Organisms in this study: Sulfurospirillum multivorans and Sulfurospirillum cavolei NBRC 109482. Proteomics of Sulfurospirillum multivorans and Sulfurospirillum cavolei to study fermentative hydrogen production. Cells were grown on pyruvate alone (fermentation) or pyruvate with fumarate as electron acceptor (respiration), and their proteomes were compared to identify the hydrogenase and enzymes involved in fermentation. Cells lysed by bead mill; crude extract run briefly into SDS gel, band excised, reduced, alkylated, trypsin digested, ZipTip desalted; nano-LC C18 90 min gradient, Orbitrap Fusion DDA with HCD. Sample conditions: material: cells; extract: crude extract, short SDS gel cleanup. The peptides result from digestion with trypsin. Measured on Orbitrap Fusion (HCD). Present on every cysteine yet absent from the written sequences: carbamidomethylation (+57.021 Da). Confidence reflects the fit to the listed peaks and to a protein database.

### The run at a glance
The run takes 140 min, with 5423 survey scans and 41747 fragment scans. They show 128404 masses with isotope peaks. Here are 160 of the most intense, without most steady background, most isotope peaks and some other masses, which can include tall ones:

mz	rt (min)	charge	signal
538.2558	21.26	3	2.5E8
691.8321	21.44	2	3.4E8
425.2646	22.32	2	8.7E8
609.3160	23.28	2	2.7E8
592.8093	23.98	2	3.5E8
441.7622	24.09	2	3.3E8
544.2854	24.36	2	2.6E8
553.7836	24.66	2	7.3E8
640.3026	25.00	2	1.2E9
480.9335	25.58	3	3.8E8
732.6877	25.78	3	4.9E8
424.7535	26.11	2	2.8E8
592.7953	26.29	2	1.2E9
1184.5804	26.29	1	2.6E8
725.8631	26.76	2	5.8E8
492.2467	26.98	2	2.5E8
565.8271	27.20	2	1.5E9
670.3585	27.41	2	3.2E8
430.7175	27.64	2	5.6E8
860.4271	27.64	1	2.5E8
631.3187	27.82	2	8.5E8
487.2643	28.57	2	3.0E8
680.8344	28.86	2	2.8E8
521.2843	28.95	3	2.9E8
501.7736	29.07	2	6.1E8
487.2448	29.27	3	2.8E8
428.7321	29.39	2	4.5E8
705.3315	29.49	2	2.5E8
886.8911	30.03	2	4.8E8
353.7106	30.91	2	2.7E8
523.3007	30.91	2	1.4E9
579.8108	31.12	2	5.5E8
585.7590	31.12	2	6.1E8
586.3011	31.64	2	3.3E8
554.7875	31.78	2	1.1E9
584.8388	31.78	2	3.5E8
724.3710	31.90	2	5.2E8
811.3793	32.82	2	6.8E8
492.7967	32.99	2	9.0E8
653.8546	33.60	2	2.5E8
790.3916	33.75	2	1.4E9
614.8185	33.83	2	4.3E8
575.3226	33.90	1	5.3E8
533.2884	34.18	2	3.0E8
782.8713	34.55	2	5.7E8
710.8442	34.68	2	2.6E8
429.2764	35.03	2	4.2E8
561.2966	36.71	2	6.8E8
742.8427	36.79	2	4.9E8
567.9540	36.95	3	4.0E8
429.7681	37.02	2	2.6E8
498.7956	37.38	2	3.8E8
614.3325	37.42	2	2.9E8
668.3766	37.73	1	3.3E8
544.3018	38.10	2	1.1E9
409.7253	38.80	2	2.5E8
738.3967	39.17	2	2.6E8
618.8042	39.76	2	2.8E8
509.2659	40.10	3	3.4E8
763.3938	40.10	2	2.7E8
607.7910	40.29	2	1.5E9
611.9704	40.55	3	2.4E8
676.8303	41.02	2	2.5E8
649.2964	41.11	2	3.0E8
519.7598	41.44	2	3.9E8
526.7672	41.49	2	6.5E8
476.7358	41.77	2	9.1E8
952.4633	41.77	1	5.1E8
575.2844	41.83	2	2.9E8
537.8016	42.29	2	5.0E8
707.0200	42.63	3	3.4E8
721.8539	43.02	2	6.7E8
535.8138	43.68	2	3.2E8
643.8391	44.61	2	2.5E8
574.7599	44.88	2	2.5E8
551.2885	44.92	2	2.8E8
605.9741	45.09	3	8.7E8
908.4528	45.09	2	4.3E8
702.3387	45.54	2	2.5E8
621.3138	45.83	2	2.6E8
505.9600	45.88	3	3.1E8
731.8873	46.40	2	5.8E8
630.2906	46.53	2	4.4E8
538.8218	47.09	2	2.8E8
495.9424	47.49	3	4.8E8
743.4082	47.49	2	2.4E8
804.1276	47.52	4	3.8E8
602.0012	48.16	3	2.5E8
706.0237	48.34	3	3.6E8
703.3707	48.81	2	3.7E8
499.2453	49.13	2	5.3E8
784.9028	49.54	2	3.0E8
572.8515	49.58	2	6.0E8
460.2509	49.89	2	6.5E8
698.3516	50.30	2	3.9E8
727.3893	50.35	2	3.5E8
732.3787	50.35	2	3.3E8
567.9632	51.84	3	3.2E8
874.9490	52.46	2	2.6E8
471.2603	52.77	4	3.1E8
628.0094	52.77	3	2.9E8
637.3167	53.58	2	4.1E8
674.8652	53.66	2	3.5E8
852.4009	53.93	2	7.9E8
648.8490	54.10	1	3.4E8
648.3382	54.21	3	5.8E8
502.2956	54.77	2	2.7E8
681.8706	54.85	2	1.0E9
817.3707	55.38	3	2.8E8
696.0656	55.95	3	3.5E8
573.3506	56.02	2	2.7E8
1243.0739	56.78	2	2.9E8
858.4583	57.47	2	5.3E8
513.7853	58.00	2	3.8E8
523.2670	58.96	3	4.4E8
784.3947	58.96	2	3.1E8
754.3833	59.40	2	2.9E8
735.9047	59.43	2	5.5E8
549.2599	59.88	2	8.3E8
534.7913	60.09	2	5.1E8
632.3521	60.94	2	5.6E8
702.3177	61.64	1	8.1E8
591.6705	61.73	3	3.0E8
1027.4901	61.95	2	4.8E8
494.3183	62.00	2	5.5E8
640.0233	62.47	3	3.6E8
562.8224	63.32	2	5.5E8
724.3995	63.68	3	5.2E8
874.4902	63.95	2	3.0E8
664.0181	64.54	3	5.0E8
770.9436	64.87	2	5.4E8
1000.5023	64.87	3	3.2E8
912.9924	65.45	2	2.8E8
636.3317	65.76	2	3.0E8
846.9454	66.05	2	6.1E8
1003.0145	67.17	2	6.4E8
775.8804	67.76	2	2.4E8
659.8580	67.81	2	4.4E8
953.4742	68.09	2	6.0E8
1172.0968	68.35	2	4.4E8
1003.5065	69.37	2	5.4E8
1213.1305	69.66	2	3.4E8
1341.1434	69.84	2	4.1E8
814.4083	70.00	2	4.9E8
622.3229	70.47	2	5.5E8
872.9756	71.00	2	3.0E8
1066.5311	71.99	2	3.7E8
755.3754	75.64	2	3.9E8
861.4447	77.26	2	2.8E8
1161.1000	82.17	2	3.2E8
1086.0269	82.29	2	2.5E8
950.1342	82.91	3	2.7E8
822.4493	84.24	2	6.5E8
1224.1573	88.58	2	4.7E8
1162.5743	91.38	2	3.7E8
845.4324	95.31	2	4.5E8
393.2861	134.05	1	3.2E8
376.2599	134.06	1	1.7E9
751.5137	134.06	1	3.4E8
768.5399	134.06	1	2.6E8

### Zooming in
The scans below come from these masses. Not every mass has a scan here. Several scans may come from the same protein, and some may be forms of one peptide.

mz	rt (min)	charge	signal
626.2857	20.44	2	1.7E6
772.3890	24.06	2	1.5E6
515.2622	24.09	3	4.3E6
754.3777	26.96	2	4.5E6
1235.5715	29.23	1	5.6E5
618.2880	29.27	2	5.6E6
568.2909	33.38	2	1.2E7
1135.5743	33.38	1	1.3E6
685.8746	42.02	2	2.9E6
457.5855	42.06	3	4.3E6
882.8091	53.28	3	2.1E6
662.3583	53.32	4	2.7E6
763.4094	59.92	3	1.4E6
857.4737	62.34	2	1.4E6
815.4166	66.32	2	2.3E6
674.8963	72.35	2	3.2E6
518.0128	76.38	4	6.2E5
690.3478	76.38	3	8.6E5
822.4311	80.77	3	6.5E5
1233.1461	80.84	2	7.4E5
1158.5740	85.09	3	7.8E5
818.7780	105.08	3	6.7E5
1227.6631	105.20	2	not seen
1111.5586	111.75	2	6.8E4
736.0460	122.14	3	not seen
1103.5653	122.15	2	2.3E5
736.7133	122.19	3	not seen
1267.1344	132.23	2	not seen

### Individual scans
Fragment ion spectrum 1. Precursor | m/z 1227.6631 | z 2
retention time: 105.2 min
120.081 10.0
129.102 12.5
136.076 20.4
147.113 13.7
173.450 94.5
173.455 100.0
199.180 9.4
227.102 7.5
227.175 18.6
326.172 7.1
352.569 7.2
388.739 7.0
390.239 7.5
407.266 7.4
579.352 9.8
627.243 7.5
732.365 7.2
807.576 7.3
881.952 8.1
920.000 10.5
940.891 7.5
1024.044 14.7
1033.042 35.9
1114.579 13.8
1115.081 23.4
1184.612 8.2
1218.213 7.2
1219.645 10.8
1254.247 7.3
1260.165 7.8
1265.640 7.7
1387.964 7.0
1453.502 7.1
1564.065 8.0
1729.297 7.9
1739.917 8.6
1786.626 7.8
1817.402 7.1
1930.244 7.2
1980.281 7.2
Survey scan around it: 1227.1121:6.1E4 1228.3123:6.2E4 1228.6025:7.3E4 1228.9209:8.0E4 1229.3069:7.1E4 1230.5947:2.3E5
Fragment matches: 1033.042 = y18^2+, 1115.081 = y19^2+ M+1, 136.076 = imm(Y), 227.175 = b2, 1024.044 = y18-H2O^2+, 1114.579 = y19^2+, 147.113 = y1, 129.102 = y1-H2O, 920.000 = y16^2+, 120.081 = imm(F), 579.352 = y5, 199.180 = a2, 1739.917 = y15, 881.952 = b15^2+, 390.239 = b3, 407.266 = y3, 326.172 = int. PEV
Candidate: LIYPEVDSFKQALEEIATFIK - 90%
Protein: Iron-sulfur cluster-binding/ATPase domain protein, MinD superfamily (SMUL_1672, A0AA86AM13)

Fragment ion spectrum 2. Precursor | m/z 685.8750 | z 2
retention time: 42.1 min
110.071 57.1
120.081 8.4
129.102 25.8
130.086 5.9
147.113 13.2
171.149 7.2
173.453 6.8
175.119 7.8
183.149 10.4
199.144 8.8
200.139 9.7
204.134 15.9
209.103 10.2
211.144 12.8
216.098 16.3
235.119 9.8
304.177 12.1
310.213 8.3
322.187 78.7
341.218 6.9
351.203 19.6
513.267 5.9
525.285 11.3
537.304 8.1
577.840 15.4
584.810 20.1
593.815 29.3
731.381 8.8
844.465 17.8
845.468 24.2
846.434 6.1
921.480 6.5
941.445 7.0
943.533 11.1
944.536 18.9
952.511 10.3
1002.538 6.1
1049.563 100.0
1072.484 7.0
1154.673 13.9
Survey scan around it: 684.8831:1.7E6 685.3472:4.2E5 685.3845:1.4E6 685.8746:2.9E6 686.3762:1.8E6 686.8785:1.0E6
Fragment matches: 1049.563 = y10, 322.187 = b3, 110.071 = imm(H), 593.815 = y11^2+, 129.102 = y1-H2O, 584.810 = y11-H2O^2+, 351.203 = y3, 216.098 = int. QS, 204.134 = y2, 147.113 = y1, 304.177 = b3-H2O, 525.285 = y10^2+, 952.511 = y9, 209.103 = int. AH, 235.119 = int. HP, 120.081 = imm(F), 537.304 = y5, 921.480 = b9, 1002.538 = b10-H2O, 130.086 = y1-NH3, 513.267 = int. PSSLQ
Candidate: IAHPSSLQSVFGK - 99%
Protein: Cache domain-containing membrane protein (SMUL_2463, A0AA86AQC2)

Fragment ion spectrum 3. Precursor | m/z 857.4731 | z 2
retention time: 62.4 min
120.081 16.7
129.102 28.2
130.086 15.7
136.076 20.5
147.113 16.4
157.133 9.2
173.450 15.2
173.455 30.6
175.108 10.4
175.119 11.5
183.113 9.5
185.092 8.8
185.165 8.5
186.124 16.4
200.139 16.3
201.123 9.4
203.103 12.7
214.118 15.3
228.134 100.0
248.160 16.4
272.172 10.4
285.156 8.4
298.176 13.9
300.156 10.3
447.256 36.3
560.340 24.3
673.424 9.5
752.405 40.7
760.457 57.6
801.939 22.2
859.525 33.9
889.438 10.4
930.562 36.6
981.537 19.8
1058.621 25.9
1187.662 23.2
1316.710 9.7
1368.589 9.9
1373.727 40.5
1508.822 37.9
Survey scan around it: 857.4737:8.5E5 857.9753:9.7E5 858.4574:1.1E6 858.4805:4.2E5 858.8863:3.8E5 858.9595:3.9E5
Fragment matches: 228.134 = b2, 760.457 = y7, 1373.727 = y13, 930.562 = y9, 447.256 = y4, 859.525 = y8, 129.102 = y1-H2O, 1058.621 = y10, 560.340 = y5, 1187.662 = y11, 147.113 = y1, 248.160 = y2, 200.139 = a2, 130.086 = y1-NH3, 300.156 = int. IGE, 1316.710 = y12, 183.113 = int. SL-H2O, 673.424 = y6, 201.123 = int. SL, 285.156 = int. NIG
Candidate: LNIGEEQAVSLIAQTK - 99%
Protein: Iron-sulfur cluster-binding/ATPase domain protein, MinD superfamily (SMUL_1672, A0AA86AM13)

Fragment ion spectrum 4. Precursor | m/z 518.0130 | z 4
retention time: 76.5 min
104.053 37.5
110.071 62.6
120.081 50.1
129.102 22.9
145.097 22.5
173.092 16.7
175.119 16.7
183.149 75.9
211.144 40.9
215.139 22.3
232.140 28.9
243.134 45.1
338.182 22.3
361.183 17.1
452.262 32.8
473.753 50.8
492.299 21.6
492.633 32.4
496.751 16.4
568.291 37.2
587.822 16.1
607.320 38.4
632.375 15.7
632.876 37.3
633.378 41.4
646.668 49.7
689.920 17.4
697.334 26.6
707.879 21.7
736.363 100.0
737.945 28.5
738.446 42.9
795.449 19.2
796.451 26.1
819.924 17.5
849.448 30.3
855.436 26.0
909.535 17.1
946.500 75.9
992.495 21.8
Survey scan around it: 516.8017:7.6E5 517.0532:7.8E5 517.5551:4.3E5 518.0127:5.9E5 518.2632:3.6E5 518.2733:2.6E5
Fragment matches: 736.363 = y6, 183.149 = int. PI-CO, 946.500 = y8, 110.071 = imm(H), 473.753 = y8^2+, 120.081 = imm(F), 646.668 = y17^3+, 243.134 = int. EL, 211.144 = int. PI, 607.320 = y5, 104.053 = imm(M), 849.448 = y7, 232.140 = y2, 338.182 = int. LSH, 215.139 = int. EL-CO, 707.879 = y12^2+, 819.924 = y14^2+, 361.183 = y3, 175.119 = y1
Candidate: MGELSHFLAHPIEFVEGR - 99%
Protein: Iron-sulfur cluster-binding/ATPase domain protein, MinD superfamily (SMUL_1672, A0AA86AM13)

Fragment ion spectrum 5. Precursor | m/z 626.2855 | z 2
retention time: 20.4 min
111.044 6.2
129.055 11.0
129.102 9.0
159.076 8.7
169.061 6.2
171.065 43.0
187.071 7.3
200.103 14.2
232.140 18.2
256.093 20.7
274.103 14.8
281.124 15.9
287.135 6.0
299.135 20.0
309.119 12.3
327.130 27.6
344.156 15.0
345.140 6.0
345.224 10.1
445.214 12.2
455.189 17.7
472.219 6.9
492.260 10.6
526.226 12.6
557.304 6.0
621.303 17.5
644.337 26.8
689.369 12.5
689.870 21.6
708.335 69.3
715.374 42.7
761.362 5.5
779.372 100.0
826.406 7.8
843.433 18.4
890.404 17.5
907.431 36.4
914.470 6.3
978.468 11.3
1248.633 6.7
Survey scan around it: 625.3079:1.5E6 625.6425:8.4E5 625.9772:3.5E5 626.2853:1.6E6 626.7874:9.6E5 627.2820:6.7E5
Fragment matches: 779.372 = y7, 708.335 = y6, 715.374 = y7-CH4SO, 907.431 = y8, 327.130 = b4-H2O, 644.337 = y6-CH4SO, 256.093 = b3-H2O, 843.433 = y8-CH4SO, 232.140 = y2, 455.189 = b5-H2O, 621.303 = y5, 890.404 = y8-NH3, 344.156 = int. GSAQ, 274.103 = b3, 200.103 = int. AQ, 526.226 = b6-H2O, 445.214 = y8-H2O^2+, 978.468 = y9, 492.260 = y4, 345.224 = y3, 159.076 = a2, 187.071 = b2, 914.470 = y9-CH4SO, 169.061 = b2-H2O, 287.135 = int. SAQ, 557.304 = y5-CH4SO, 345.140 = b4, 761.362 = y7-H2O
Candidate: EGSAQASEM[+15.9949]LGR - 99%
Protein: Methyl-accepting chemotaxis protein (SMUL_2588, A0AA86ANV7)

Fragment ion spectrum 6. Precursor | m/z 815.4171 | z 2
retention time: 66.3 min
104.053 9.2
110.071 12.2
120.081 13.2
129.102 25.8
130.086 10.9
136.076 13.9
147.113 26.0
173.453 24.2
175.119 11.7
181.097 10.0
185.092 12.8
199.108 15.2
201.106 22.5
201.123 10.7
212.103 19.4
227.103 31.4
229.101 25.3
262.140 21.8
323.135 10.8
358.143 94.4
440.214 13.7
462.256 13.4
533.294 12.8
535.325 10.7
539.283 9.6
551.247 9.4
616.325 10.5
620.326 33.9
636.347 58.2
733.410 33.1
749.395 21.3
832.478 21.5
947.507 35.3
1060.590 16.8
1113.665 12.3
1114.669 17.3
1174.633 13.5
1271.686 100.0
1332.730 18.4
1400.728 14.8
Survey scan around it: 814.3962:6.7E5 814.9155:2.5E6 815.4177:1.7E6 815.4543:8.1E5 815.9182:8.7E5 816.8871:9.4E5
Fragment matches: 1271.686 = y12, 358.143 = b3, 636.347 = y12^2+, 947.507 = y9, 620.326 = y6, 733.410 = y7, 227.103 = int. PE, 147.113 = y1, 129.102 = y1-H2O, 229.101 = b2, 201.106 = a2, 262.140 = y2, 832.478 = y8, 749.395 = y14^2+, 212.103 = int. PN, 1060.590 = y10, 199.108 = int. PE-CO, 1400.728 = y13, 440.214 = int. PNLD, 1174.633 = y11, 462.256 = y4, 533.294 = y5, 130.086 = y1-NH3, 201.123 = int. IS, 539.283 = int. PNLDV, 104.053 = imm(M)
Candidate: MPEPNLDVISASLDK selected as M+1 - 99%
Protein: Cache domain-containing membrane protein (SMUL_2463, A0AA86AQC2)

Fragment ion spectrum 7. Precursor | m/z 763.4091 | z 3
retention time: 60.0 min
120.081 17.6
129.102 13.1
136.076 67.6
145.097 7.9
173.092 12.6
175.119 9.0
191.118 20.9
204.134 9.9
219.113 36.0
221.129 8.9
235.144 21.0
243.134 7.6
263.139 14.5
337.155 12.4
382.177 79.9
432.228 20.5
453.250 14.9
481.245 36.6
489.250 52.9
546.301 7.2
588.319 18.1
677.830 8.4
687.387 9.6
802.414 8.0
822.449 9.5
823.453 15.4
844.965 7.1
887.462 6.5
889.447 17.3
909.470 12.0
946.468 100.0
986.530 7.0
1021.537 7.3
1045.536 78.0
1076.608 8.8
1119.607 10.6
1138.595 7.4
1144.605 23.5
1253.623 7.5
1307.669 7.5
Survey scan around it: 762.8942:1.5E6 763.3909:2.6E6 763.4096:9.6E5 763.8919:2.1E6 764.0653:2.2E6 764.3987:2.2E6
Fragment matches: 173.092 = b2, 175.119 = y1, 1076.608 = y10, 145.097 = a2, 844.965 = y16^2+
Candidate: TALENAAVAEELSSTSLQIGKR - 60%; alternatively other - 40%
Protein: Methyl-accepting chemotaxis protein (SMUL_2588, A0AA86ANV7), if the peptide is right
Probably co-isolated: AFYVVGSDVVGPMGK [z=2] - 204.134 = y2, 219.113 = b2, 382.177 = b3, 432.228 = y4, 481.245 = b4, 489.250 = y5, 588.319 = y6, 687.387 = y7, 802.414 = y8, 889.447 = y9, 946.468 = y10, 1045.536 = y11, 1144.605 = y12, 1307.669 = y13

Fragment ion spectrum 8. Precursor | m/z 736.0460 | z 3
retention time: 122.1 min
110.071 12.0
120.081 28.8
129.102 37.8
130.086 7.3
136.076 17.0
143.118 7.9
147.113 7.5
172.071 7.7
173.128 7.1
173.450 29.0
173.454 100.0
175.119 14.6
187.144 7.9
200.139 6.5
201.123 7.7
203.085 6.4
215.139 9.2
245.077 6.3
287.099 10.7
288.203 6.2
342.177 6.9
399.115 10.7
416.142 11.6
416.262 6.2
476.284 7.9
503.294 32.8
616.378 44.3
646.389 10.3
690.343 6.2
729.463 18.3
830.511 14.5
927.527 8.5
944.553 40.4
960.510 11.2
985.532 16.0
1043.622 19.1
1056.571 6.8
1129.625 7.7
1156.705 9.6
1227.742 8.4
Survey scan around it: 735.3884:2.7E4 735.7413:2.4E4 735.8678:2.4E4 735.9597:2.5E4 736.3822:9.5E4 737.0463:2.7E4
Fragment matches: 616.378 = y5, 944.553 = y8, 503.294 = y4, 1043.622 = y9, 729.463 = y6, 175.119 = y1, 830.511 = y7, 416.142 = b4, 960.510 = y17^2+, 287.099 = b3, 399.115 = b4-NH3, 1156.705 = y10, 215.139 = int. IT, 927.527 = y8-NH3, 1227.742 = y11, 187.144 = int. IT-CO, 172.071 = b2, 201.123 = int. LS, 173.128 = int. LS-CO, 203.085 = int. MA, 245.077 = int. DE, 416.262 = y3, 288.203 = y2
Candidate: GNDEITSMMAIVNTLLSQLR - 99%
Protein: Methyl-accepting chemotaxis protein (SMUL_2588, A0AA86ANV7)

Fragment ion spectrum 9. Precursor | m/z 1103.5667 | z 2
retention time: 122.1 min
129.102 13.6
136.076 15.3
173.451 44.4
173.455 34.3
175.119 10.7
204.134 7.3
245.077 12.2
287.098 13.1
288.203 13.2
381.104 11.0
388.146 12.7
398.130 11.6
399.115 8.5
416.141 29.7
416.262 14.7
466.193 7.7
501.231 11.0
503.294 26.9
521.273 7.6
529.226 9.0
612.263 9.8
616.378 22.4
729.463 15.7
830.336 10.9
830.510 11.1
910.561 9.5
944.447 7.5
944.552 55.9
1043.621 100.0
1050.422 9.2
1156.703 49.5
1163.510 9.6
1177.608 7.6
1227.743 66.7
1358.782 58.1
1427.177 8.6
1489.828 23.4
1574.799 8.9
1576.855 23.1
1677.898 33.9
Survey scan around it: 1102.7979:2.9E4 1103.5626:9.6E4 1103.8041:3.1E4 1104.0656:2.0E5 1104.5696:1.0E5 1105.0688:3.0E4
The same neutral mass as scan 8, in a different charge state and at about the same time. Recurring here: that scan's y4, y5, y6, y7, y8, y9, y10 and y11.
Fragment matches: 1043.621 = y9, 1227.743 = y11, 1358.782 = y12, 944.552 = y8, 1156.703 = y10, 1677.898 = y15, 416.141 = b4, 503.294 = y4, 1489.828 = y13, 1576.855 = y14, 616.378 = y5, 729.463 = y6, 416.262 = y3, 288.203 = y2, 287.098 = b3, 388.146 = a4, 245.077 = int. DE, 398.130 = b4-H2O, 830.510 = y7, 501.231 = a5, 830.336 = b8-H2O, 175.119 = y1, 612.263 = b6-H2O, 1163.510 = b11, 1050.422 = b10, 529.226 = b5, 399.115 = b4-NH3
Candidate: GNDEITSMMAIVNTLLSQLR - 99%
Protein: Methyl-accepting chemotaxis protein (SMUL_2588, A0AA86ANV7)

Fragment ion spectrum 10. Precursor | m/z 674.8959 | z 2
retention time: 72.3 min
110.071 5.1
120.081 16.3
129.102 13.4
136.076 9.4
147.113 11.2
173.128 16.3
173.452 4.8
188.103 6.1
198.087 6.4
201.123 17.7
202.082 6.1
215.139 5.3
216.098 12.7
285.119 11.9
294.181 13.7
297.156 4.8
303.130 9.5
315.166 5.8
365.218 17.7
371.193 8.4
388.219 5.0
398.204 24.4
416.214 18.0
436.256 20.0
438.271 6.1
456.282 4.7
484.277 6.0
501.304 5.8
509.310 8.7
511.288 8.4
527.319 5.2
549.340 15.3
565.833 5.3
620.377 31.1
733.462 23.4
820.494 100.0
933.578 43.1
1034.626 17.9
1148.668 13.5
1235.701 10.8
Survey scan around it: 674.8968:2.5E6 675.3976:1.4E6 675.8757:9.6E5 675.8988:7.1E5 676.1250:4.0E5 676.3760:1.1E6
Fragment matches: 820.494 = y8, 933.578 = y9, 620.377 = y6, 398.204 = b4-H2O, 733.462 = y7, 436.256 = y4, 416.214 = b4, 1034.626 = y10, 201.123 = b2, 365.218 = y3, 173.128 = a2, 120.081 = imm(F), 549.340 = y5, 294.181 = y2, 1148.668 = y11, 129.102 = y1-H2O, 216.098 = int. NT, 285.119 = int. SNT-H2O, 147.113 = y1, 1235.701 = y12, 303.130 = int. SNT, 511.288 = b5-H2O, 198.087 = int. NT-H2O, 188.103 = int. NT-CO, 202.082 = int. SN, 315.166 = b3, 215.139 = int. TL, 565.833 = y11-H2O^2+, 388.219 = a4, 297.156 = b3-H2O
Candidate: LSNTLSIALAAFK - 99%
Protein: Methyl-accepting chemotaxis protein (SMUL_2588, A0AA86ANV7)

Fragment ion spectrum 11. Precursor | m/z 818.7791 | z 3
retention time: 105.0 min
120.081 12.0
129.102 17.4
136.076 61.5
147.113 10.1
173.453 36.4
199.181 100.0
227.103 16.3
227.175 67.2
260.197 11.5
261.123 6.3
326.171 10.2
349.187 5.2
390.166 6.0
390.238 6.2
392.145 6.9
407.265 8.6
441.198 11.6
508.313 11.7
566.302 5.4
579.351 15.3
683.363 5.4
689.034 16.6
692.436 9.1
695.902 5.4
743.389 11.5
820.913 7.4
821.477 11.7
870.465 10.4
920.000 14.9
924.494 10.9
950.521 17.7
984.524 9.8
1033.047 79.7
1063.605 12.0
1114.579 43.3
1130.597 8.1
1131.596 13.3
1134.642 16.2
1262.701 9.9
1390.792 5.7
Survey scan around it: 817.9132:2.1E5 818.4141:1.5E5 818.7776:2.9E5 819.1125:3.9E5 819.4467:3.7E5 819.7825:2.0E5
Same neutral mass as scan 1, at another charge and at about the same time. Recurring here: that scan's b2, b3, y1, y3, y5, y16^2+, y18^2+ and y19^2+.
Fragment matches: 199.181 = a2, 1033.047 = y18^2+, 227.175 = b2, 136.076 = imm(Y), 1114.579 = y19^2+, 950.521 = y8, 129.102 = y1-H2O, 689.034 = y18^3+, 227.103 = int. PE, 1134.642 = y10, 579.351 = y5, 920.000 = y16^2+, 120.081 = imm(F), 1063.605 = y9, 821.477 = y7, 508.313 = y4, 441.198 = int. PEVD, 743.389 = y19^3+, 260.197 = y2, 870.465 = y15^2+, 326.171 = int. PEV, 147.113 = y1, 1262.701 = y11, 984.524 = y17^2+, 692.436 = y6, 407.265 = y3, 261.123 = int. YP, 390.238 = b3, 390.166 = int. YPE, 1390.792 = y12, 695.902 = y12^2+
Candidate: LIYPEVDSFKQALEEIATFIK - 99%
Protein: Iron-sulfur cluster-binding/ATPase domain protein, MinD superfamily (SMUL_1672, A0AA86AM13)

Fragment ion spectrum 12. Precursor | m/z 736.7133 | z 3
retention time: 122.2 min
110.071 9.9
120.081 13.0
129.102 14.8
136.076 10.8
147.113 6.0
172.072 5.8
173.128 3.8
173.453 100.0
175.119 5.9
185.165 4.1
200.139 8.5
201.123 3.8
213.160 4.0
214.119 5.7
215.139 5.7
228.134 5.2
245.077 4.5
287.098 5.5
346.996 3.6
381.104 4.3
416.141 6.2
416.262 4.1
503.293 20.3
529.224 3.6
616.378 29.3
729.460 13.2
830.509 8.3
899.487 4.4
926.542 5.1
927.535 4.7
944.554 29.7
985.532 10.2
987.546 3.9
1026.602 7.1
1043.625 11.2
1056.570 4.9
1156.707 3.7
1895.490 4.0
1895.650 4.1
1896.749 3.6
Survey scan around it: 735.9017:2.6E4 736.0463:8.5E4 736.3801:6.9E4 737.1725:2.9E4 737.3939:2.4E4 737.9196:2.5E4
Fragment matches: 944.554 = y8, 616.378 = y5, 503.293 = y4, 729.460 = y6, 1043.625 = y9, 830.509 = y7, 1026.602 = y9-NH3, 416.141 = b4, 175.119 = y1, 172.072 = b2, 215.139 = int. IT, 214.119 = int. VN, 287.098 = b3, 926.542 = y8-H2O, 245.077 = int. DE, 185.165 = int. IV-CO, 416.262 = y3, 213.160 = int. IV, 173.128 = int. LS-CO, 201.123 = int. LS, 1156.707 = y10, 529.224 = b5
Candidate: GNDEITSMMAIVNTLLSQLR selected as M+2 - 99%
Protein: Methyl-accepting chemotaxis protein (SMUL_2588, A0AA86ANV7)

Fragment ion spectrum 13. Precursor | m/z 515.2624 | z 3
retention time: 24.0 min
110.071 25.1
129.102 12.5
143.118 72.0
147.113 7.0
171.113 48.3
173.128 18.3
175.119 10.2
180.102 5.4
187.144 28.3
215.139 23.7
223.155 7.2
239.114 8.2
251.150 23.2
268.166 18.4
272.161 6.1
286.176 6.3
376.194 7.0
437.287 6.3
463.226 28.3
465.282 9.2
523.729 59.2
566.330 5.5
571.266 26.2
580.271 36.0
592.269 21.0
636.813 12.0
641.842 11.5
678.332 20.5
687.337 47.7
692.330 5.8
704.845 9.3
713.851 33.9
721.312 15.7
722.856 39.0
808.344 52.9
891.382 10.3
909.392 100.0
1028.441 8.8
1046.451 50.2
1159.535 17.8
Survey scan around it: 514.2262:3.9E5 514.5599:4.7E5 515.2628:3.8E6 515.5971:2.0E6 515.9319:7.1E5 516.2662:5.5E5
Fragment matches: 909.392 = y8, 143.118 = a2, 523.729 = y9^2+, 808.344 = y7, 1046.451 = y9, 171.113 = b2, 687.337 = y12^2+, 722.856 = y13^2+, 580.271 = y10^2+, 713.851 = y13-H2O^2+, 187.144 = int. TI-CO, 463.226 = y4, 571.266 = y10-H2O^2+, 110.071 = imm(H), 215.139 = int. TI, 251.150 = int. LH, 592.269 = y5, 678.332 = y12-H2O^2+, 268.166 = int. ATI-H2O, 1159.535 = y10, 721.312 = y6, 636.813 = y11^2+, 891.382 = y8-H2O, 175.119 = y1, 465.282 = int. TILH, 1028.441 = y9-H2O, 239.114 = int. HT, 223.155 = int. LH-CO, 376.194 = y3, 286.176 = int. ATI, 272.161 = b3
Candidate: VATILHTSEESSNR - 99%
Protein: Methyl-accepting chemotaxis protein (SMUL_2588, A0AA86ANV7)

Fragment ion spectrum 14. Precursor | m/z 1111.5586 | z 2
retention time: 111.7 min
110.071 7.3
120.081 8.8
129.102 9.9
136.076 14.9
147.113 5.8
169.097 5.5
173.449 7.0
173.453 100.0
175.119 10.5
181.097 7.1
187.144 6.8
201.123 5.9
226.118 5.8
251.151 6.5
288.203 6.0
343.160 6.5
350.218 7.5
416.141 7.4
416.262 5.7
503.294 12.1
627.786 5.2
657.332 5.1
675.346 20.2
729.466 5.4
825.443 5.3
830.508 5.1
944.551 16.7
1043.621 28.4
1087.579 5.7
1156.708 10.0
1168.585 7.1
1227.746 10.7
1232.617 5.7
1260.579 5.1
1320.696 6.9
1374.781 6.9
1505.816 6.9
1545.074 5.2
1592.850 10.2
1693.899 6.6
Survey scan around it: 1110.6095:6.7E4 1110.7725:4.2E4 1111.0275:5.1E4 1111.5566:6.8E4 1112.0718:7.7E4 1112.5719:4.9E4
Against scan 9, the neutral mass is about 15.98 Da heavier. Shared peaks include that scan's y3, y4, y6, y7, y8, y9, y10 and y11. Moved by the same mass: scan 9's y12 to 1374.781, y13 to 1505.816, y14 to 1592.850, y15 to 1693.899.
Fragment matches: 1043.621 = y9, 944.551 = y8, 503.294 = y4, 1227.746 = y11, 175.119 = y1, 1592.850 = y14, 1156.708 = y10, 416.141 = b4, 1505.816 = y13, 1374.781 = y12, 1693.899 = y15, 288.203 = y2, 416.262 = y3, 729.466 = y6, 830.508 = y7
Candidate: GNDEITSMM[+15.9949]AIVNTLLSQLR - 95%
Protein: Methyl-accepting chemotaxis protein (SMUL_2588, A0AA86ANV7)

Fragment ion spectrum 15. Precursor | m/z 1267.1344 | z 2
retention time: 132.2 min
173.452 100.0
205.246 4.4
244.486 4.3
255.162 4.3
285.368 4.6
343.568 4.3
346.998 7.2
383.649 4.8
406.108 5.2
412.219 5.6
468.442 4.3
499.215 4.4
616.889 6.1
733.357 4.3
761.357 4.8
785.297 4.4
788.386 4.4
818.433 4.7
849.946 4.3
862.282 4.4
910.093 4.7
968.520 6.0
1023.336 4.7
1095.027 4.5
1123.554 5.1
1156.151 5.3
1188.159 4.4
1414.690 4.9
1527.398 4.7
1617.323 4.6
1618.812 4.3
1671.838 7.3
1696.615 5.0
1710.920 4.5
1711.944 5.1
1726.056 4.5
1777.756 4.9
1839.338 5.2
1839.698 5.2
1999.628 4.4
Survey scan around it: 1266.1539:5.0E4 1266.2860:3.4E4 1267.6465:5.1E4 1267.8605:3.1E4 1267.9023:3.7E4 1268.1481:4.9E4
Fragment matches: none
Candidate: unidentified

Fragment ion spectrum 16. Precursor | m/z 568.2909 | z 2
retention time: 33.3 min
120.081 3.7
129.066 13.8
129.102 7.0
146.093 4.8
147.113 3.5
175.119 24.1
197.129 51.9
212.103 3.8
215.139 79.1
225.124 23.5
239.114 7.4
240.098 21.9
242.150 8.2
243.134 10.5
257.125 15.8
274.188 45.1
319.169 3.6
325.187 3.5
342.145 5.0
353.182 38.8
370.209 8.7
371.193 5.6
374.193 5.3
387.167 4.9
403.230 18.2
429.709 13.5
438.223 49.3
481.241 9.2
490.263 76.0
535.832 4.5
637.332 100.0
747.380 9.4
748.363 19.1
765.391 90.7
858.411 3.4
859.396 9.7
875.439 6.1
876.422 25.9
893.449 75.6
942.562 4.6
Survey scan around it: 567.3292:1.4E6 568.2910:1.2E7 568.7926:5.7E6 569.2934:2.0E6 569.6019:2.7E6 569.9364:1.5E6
Fragment matches: 637.332 = y5, 765.391 = y6, 215.139 = a2, 490.263 = y4, 893.449 = y7, 438.223 = y7-H2O^2+, 274.188 = y2, 353.182 = b3-H2O, 876.422 = y7-NH3, 175.119 = y1, 225.124 = b2-H2O, 748.363 = y6-NH3, 403.230 = y3, 257.125 = int. QQ, 243.134 = b2, 747.380 = y6-H2O, 481.241 = b4-H2O, 370.209 = int. IQQ, 242.150 = int. IQ, 875.439 = y7-H2O, 371.193 = b3, 374.193 = y6-H2O^2+, 120.081 = imm(F), 319.169 = y5^2+
Candidate: EIQQFSEVR - 99%
Protein: Cache domain-containing membrane protein (SMUL_2463, A0AA86AQC2)

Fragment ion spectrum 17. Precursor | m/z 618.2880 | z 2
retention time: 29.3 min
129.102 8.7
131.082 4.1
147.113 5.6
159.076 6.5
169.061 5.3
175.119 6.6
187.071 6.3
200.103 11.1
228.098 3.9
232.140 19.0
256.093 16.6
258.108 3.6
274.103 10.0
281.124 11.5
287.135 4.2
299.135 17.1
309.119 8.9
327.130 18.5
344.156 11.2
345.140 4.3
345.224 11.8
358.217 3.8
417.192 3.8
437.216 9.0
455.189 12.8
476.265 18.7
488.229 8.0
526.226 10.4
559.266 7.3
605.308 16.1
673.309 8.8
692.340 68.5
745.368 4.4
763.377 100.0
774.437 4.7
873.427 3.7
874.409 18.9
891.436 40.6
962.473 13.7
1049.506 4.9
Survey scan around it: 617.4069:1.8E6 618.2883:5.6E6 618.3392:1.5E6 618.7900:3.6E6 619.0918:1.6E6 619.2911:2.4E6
Relative to scan 5, the neutral mass is about 15.99 Da lighter. Shared peaks include that scan's b2, b3, b4, y2 and y3. Shifted by that mass: scan 5's y4 to 476.265, y5 to 605.308, y6 to 692.340, y7 to 763.377, y8 to 891.436.
Fragment matches: 763.377 = y7, 692.340 = y6, 891.436 = y8, 232.140 = y2, 874.409 = y8-NH3, 476.265 = y4, 327.130 = b4-H2O, 256.093 = b3-H2O, 605.308 = y5, 962.473 = y9, 455.189 = b5-H2O, 345.224 = y3, 344.156 = int. GSAQ, 200.103 = int. AQ, 526.226 = b6-H2O, 274.103 = b3, 437.216 = y8-H2O^2+, 175.119 = y1, 159.076 = a2, 187.071 = b2, 169.061 = b2-H2O, 1049.506 = y10, 745.368 = y7-H2O, 345.140 = b4, 287.135 = int. SAQ, 873.427 = y8-H2O
Candidate: EGSAQASEMLGR - 99%
Protein: Methyl-accepting chemotaxis protein (SMUL_2588, A0AA86ANV7)

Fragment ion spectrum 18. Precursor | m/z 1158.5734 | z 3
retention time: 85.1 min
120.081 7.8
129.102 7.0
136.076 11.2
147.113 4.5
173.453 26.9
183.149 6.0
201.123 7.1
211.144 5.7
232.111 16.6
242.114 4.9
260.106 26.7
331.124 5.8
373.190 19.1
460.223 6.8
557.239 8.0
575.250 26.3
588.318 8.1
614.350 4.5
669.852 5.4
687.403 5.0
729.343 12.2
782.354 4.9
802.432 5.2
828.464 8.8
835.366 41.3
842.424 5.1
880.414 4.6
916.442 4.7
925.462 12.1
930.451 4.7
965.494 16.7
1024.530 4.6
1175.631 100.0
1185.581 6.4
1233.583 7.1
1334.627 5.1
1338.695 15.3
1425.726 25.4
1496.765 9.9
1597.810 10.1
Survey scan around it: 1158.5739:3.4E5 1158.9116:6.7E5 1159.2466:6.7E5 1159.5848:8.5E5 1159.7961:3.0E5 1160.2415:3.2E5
Fragment matches: 1175.631 = y10, 835.366 = b7, 260.106 = b2, 575.250 = b5, 1425.726 = y12, 373.190 = b3, 965.494 = y8, 232.111 = a2, 1338.695 = y11, 136.076 = imm(Y), 1597.810 = y14, 1496.765 = y13, 588.318 = y10^2+, 557.239 = b5-H2O, 1233.583 = b11, 201.123 = int. LS, 129.102 = y1-H2O, 460.223 = b4, 183.149 = int. PI-CO, 331.124 = int. TND, 211.144 = int. PI, 669.852 = y11^2+, 802.432 = y7, 1334.627 = b12, 687.403 = y6, 147.113 = y1
Candidate: CVLSDPYPSTLTNDLTVTASYPIYDEQGILK - 99%
Protein: Cache domain-containing membrane protein (SMUL_2463, A0AA86AQC2)

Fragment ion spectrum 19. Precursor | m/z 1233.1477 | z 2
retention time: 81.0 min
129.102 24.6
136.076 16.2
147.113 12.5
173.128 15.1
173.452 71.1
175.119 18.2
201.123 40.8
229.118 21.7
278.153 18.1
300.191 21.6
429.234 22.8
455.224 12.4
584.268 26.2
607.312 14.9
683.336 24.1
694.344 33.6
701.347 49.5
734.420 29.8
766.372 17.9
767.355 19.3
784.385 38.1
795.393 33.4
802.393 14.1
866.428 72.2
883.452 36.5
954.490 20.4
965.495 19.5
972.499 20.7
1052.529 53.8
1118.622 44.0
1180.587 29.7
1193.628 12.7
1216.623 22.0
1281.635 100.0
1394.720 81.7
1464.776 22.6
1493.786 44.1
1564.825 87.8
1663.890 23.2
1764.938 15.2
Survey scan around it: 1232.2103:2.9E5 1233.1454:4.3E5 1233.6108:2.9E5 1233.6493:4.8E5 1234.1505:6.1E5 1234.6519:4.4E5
Fragment matches: 1281.635 = y12, 1564.825 = y15, 1394.720 = y13, 866.428 = y8, 1052.529 = y10, 701.347 = b7, 1493.786 = y14, 201.123 = b2, 784.385 = b8-H2O, 883.452 = b9-H2O, 694.344 = y6, 795.393 = y7, 1180.587 = y11, 129.102 = y1-H2O, 683.336 = b7-H2O, 1663.890 = y16, 429.234 = b4, 229.118 = int. VE, 300.191 = b3, 972.499 = b10, 954.490 = b10-H2O, 965.495 = y9, 278.153 = y2, 1764.938 = y17, 173.128 = a2, 607.312 = y5, 802.393 = b8, 147.113 = y1
Candidate: SLVESNATVAVITQSVATSSELMK - 99%
Protein: Methyl-accepting chemotaxis protein (SMUL_2588, A0AA86ANV7)

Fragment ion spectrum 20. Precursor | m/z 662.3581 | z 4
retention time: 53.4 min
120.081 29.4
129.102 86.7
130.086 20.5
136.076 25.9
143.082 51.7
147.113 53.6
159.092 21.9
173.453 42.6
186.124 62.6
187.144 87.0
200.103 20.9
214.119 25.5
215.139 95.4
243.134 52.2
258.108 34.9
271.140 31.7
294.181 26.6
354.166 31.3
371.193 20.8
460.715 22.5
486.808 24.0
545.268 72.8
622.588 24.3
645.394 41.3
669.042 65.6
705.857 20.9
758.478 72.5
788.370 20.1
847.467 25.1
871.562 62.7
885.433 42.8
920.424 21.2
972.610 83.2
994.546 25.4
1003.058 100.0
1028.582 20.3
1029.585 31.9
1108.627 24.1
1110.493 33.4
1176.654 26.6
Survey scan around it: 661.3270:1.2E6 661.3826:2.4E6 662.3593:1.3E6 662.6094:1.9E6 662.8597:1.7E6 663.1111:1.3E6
Fragment matches: 1003.058 = y17^2+, 129.102 = y1-H2O, 972.610 = y8, 758.478 = y6, 669.042 = y17^3+, 871.562 = y7, 147.113 = y1, 143.082 = b2, 645.394 = y5, 271.140 = b3, 994.546 = y17-NH3^2+, 847.467 = y14^2+, 486.808 = y8^2+, 371.193 = int. QEL, 130.086 = y1-NH3
Candidate: AAQELEPTLHNQDNITLLEQIKK - 90%
Protein: Methyl-accepting chemotaxis protein (SMUL_2588, A0AA86ANV7)

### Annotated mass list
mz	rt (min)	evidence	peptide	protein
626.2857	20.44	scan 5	EGSAQASEM[+15.9949]LGR	Methyl-accepting chemotaxis protein (A0AA86ANV7)
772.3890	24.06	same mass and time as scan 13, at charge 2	VATILHTSEESSNR	Methyl-accepting chemotaxis protein (A0AA86ANV7)
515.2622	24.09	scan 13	VATILHTSEESSNR	Methyl-accepting chemotaxis protein (A0AA86ANV7)
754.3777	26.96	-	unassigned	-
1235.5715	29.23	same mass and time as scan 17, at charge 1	EGSAQASEMLGR	Methyl-accepting chemotaxis protein (A0AA86ANV7)
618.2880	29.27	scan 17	EGSAQASEMLGR	Methyl-accepting chemotaxis protein (A0AA86ANV7)
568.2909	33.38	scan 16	EIQQFSEVR	Cache domain-containing membrane protein (A0AA86AQC2)
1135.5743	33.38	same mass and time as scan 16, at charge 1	EIQQFSEVR	Cache domain-containing membrane protein (A0AA86AQC2)
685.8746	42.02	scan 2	IAHPSSLQSVFGK	Cache domain-containing membrane protein (A0AA86AQC2)
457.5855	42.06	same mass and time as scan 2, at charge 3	IAHPSSLQSVFGK	Cache domain-containing membrane protein (A0AA86AQC2)
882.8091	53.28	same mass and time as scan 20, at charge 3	AAQELEPTLHNQDNITLLEQIKK	Methyl-accepting chemotaxis protein (A0AA86ANV7)
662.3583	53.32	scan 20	AAQELEPTLHNQDNITLLEQIKK	Methyl-accepting chemotaxis protein (A0AA86ANV7)
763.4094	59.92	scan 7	TALENAAVAEELSSTSLQIGKR (uncertain)	Methyl-accepting chemotaxis protein (A0AA86ANV7), if the peptide is right
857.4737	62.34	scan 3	LNIGEEQAVSLIAQTK	Iron-sulfur cluster-binding/ATPase domain protein, MinD superfamily (A0AA86AM13)
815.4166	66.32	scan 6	MPEPNLDVISASLDK selected as M+1	Cache domain-containing membrane protein (A0AA86AQC2)
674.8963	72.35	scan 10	LSNTLSIALAAFK	Methyl-accepting chemotaxis protein (A0AA86ANV7)
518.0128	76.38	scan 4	MGELSHFLAHPIEFVEGR	Iron-sulfur cluster-binding/ATPase domain protein, MinD superfamily (A0AA86AM13)
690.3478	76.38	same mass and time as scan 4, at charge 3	MGELSHFLAHPIEFVEGR	Iron-sulfur cluster-binding/ATPase domain protein, MinD superfamily (A0AA86AM13)
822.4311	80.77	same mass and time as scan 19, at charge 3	SLVESNATVAVITQSVATSSELMK	Methyl-accepting chemotaxis protein (A0AA86ANV7)
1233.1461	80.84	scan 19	SLVESNATVAVITQSVATSSELMK	Methyl-accepting chemotaxis protein (A0AA86ANV7)
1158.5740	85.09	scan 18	CVLSDPYPSTLTNDLTVTASYPIYDEQGILK	Cache domain-containing membrane protein (A0AA86AQC2)
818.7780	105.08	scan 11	LIYPEVDSFKQALEEIATFIK	Iron-sulfur cluster-binding/ATPase domain protein, MinD superfamily (A0AA86AM13)
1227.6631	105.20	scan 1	LIYPEVDSFKQALEEIATFIK	Iron-sulfur cluster-binding/ATPase domain protein, MinD superfamily (A0AA86AM13)
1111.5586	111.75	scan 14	GNDEITSMM[+15.9949]AIVNTLLSQLR	Methyl-accepting chemotaxis protein (A0AA86ANV7)
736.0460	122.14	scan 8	GNDEITSMMAIVNTLLSQLR	Methyl-accepting chemotaxis protein (A0AA86ANV7)
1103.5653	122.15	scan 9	GNDEITSMMAIVNTLLSQLR	Methyl-accepting chemotaxis protein (A0AA86ANV7)
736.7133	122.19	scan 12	GNDEITSMMAIVNTLLSQLR selected as M+2	Methyl-accepting chemotaxis protein (A0AA86ANV7)
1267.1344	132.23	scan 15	unassigned	-

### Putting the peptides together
- Scans 1, 3, 4 and 11: 3 peptides of Iron-sulfur cluster-binding/ATPase domain protein, MinD superfamily (SMUL_1672, A0AA86AM13). These scans cover residues 120-153 and 260-280 of its 289 residues.
- Scans 2, 6, 16 and 18: 4 peptides of Cache domain-containing membrane protein (SMUL_2463, A0AA86AQC2). These scans cover residues 5-13, 32-46, 100-130 and 145-157 of its 301 residues.
- Scans 5, 8, 9, 10, 12, 13, 14, 17, 19 and 20: 6 peptides of Methyl-accepting chemotaxis protein (SMUL_2588, A0AA86ANV7). These scans cover residues 83-105, 232-251, 299-312, 414-437, 480-491 and 519-531 of its 533 residues. Scan 7 may belong here too.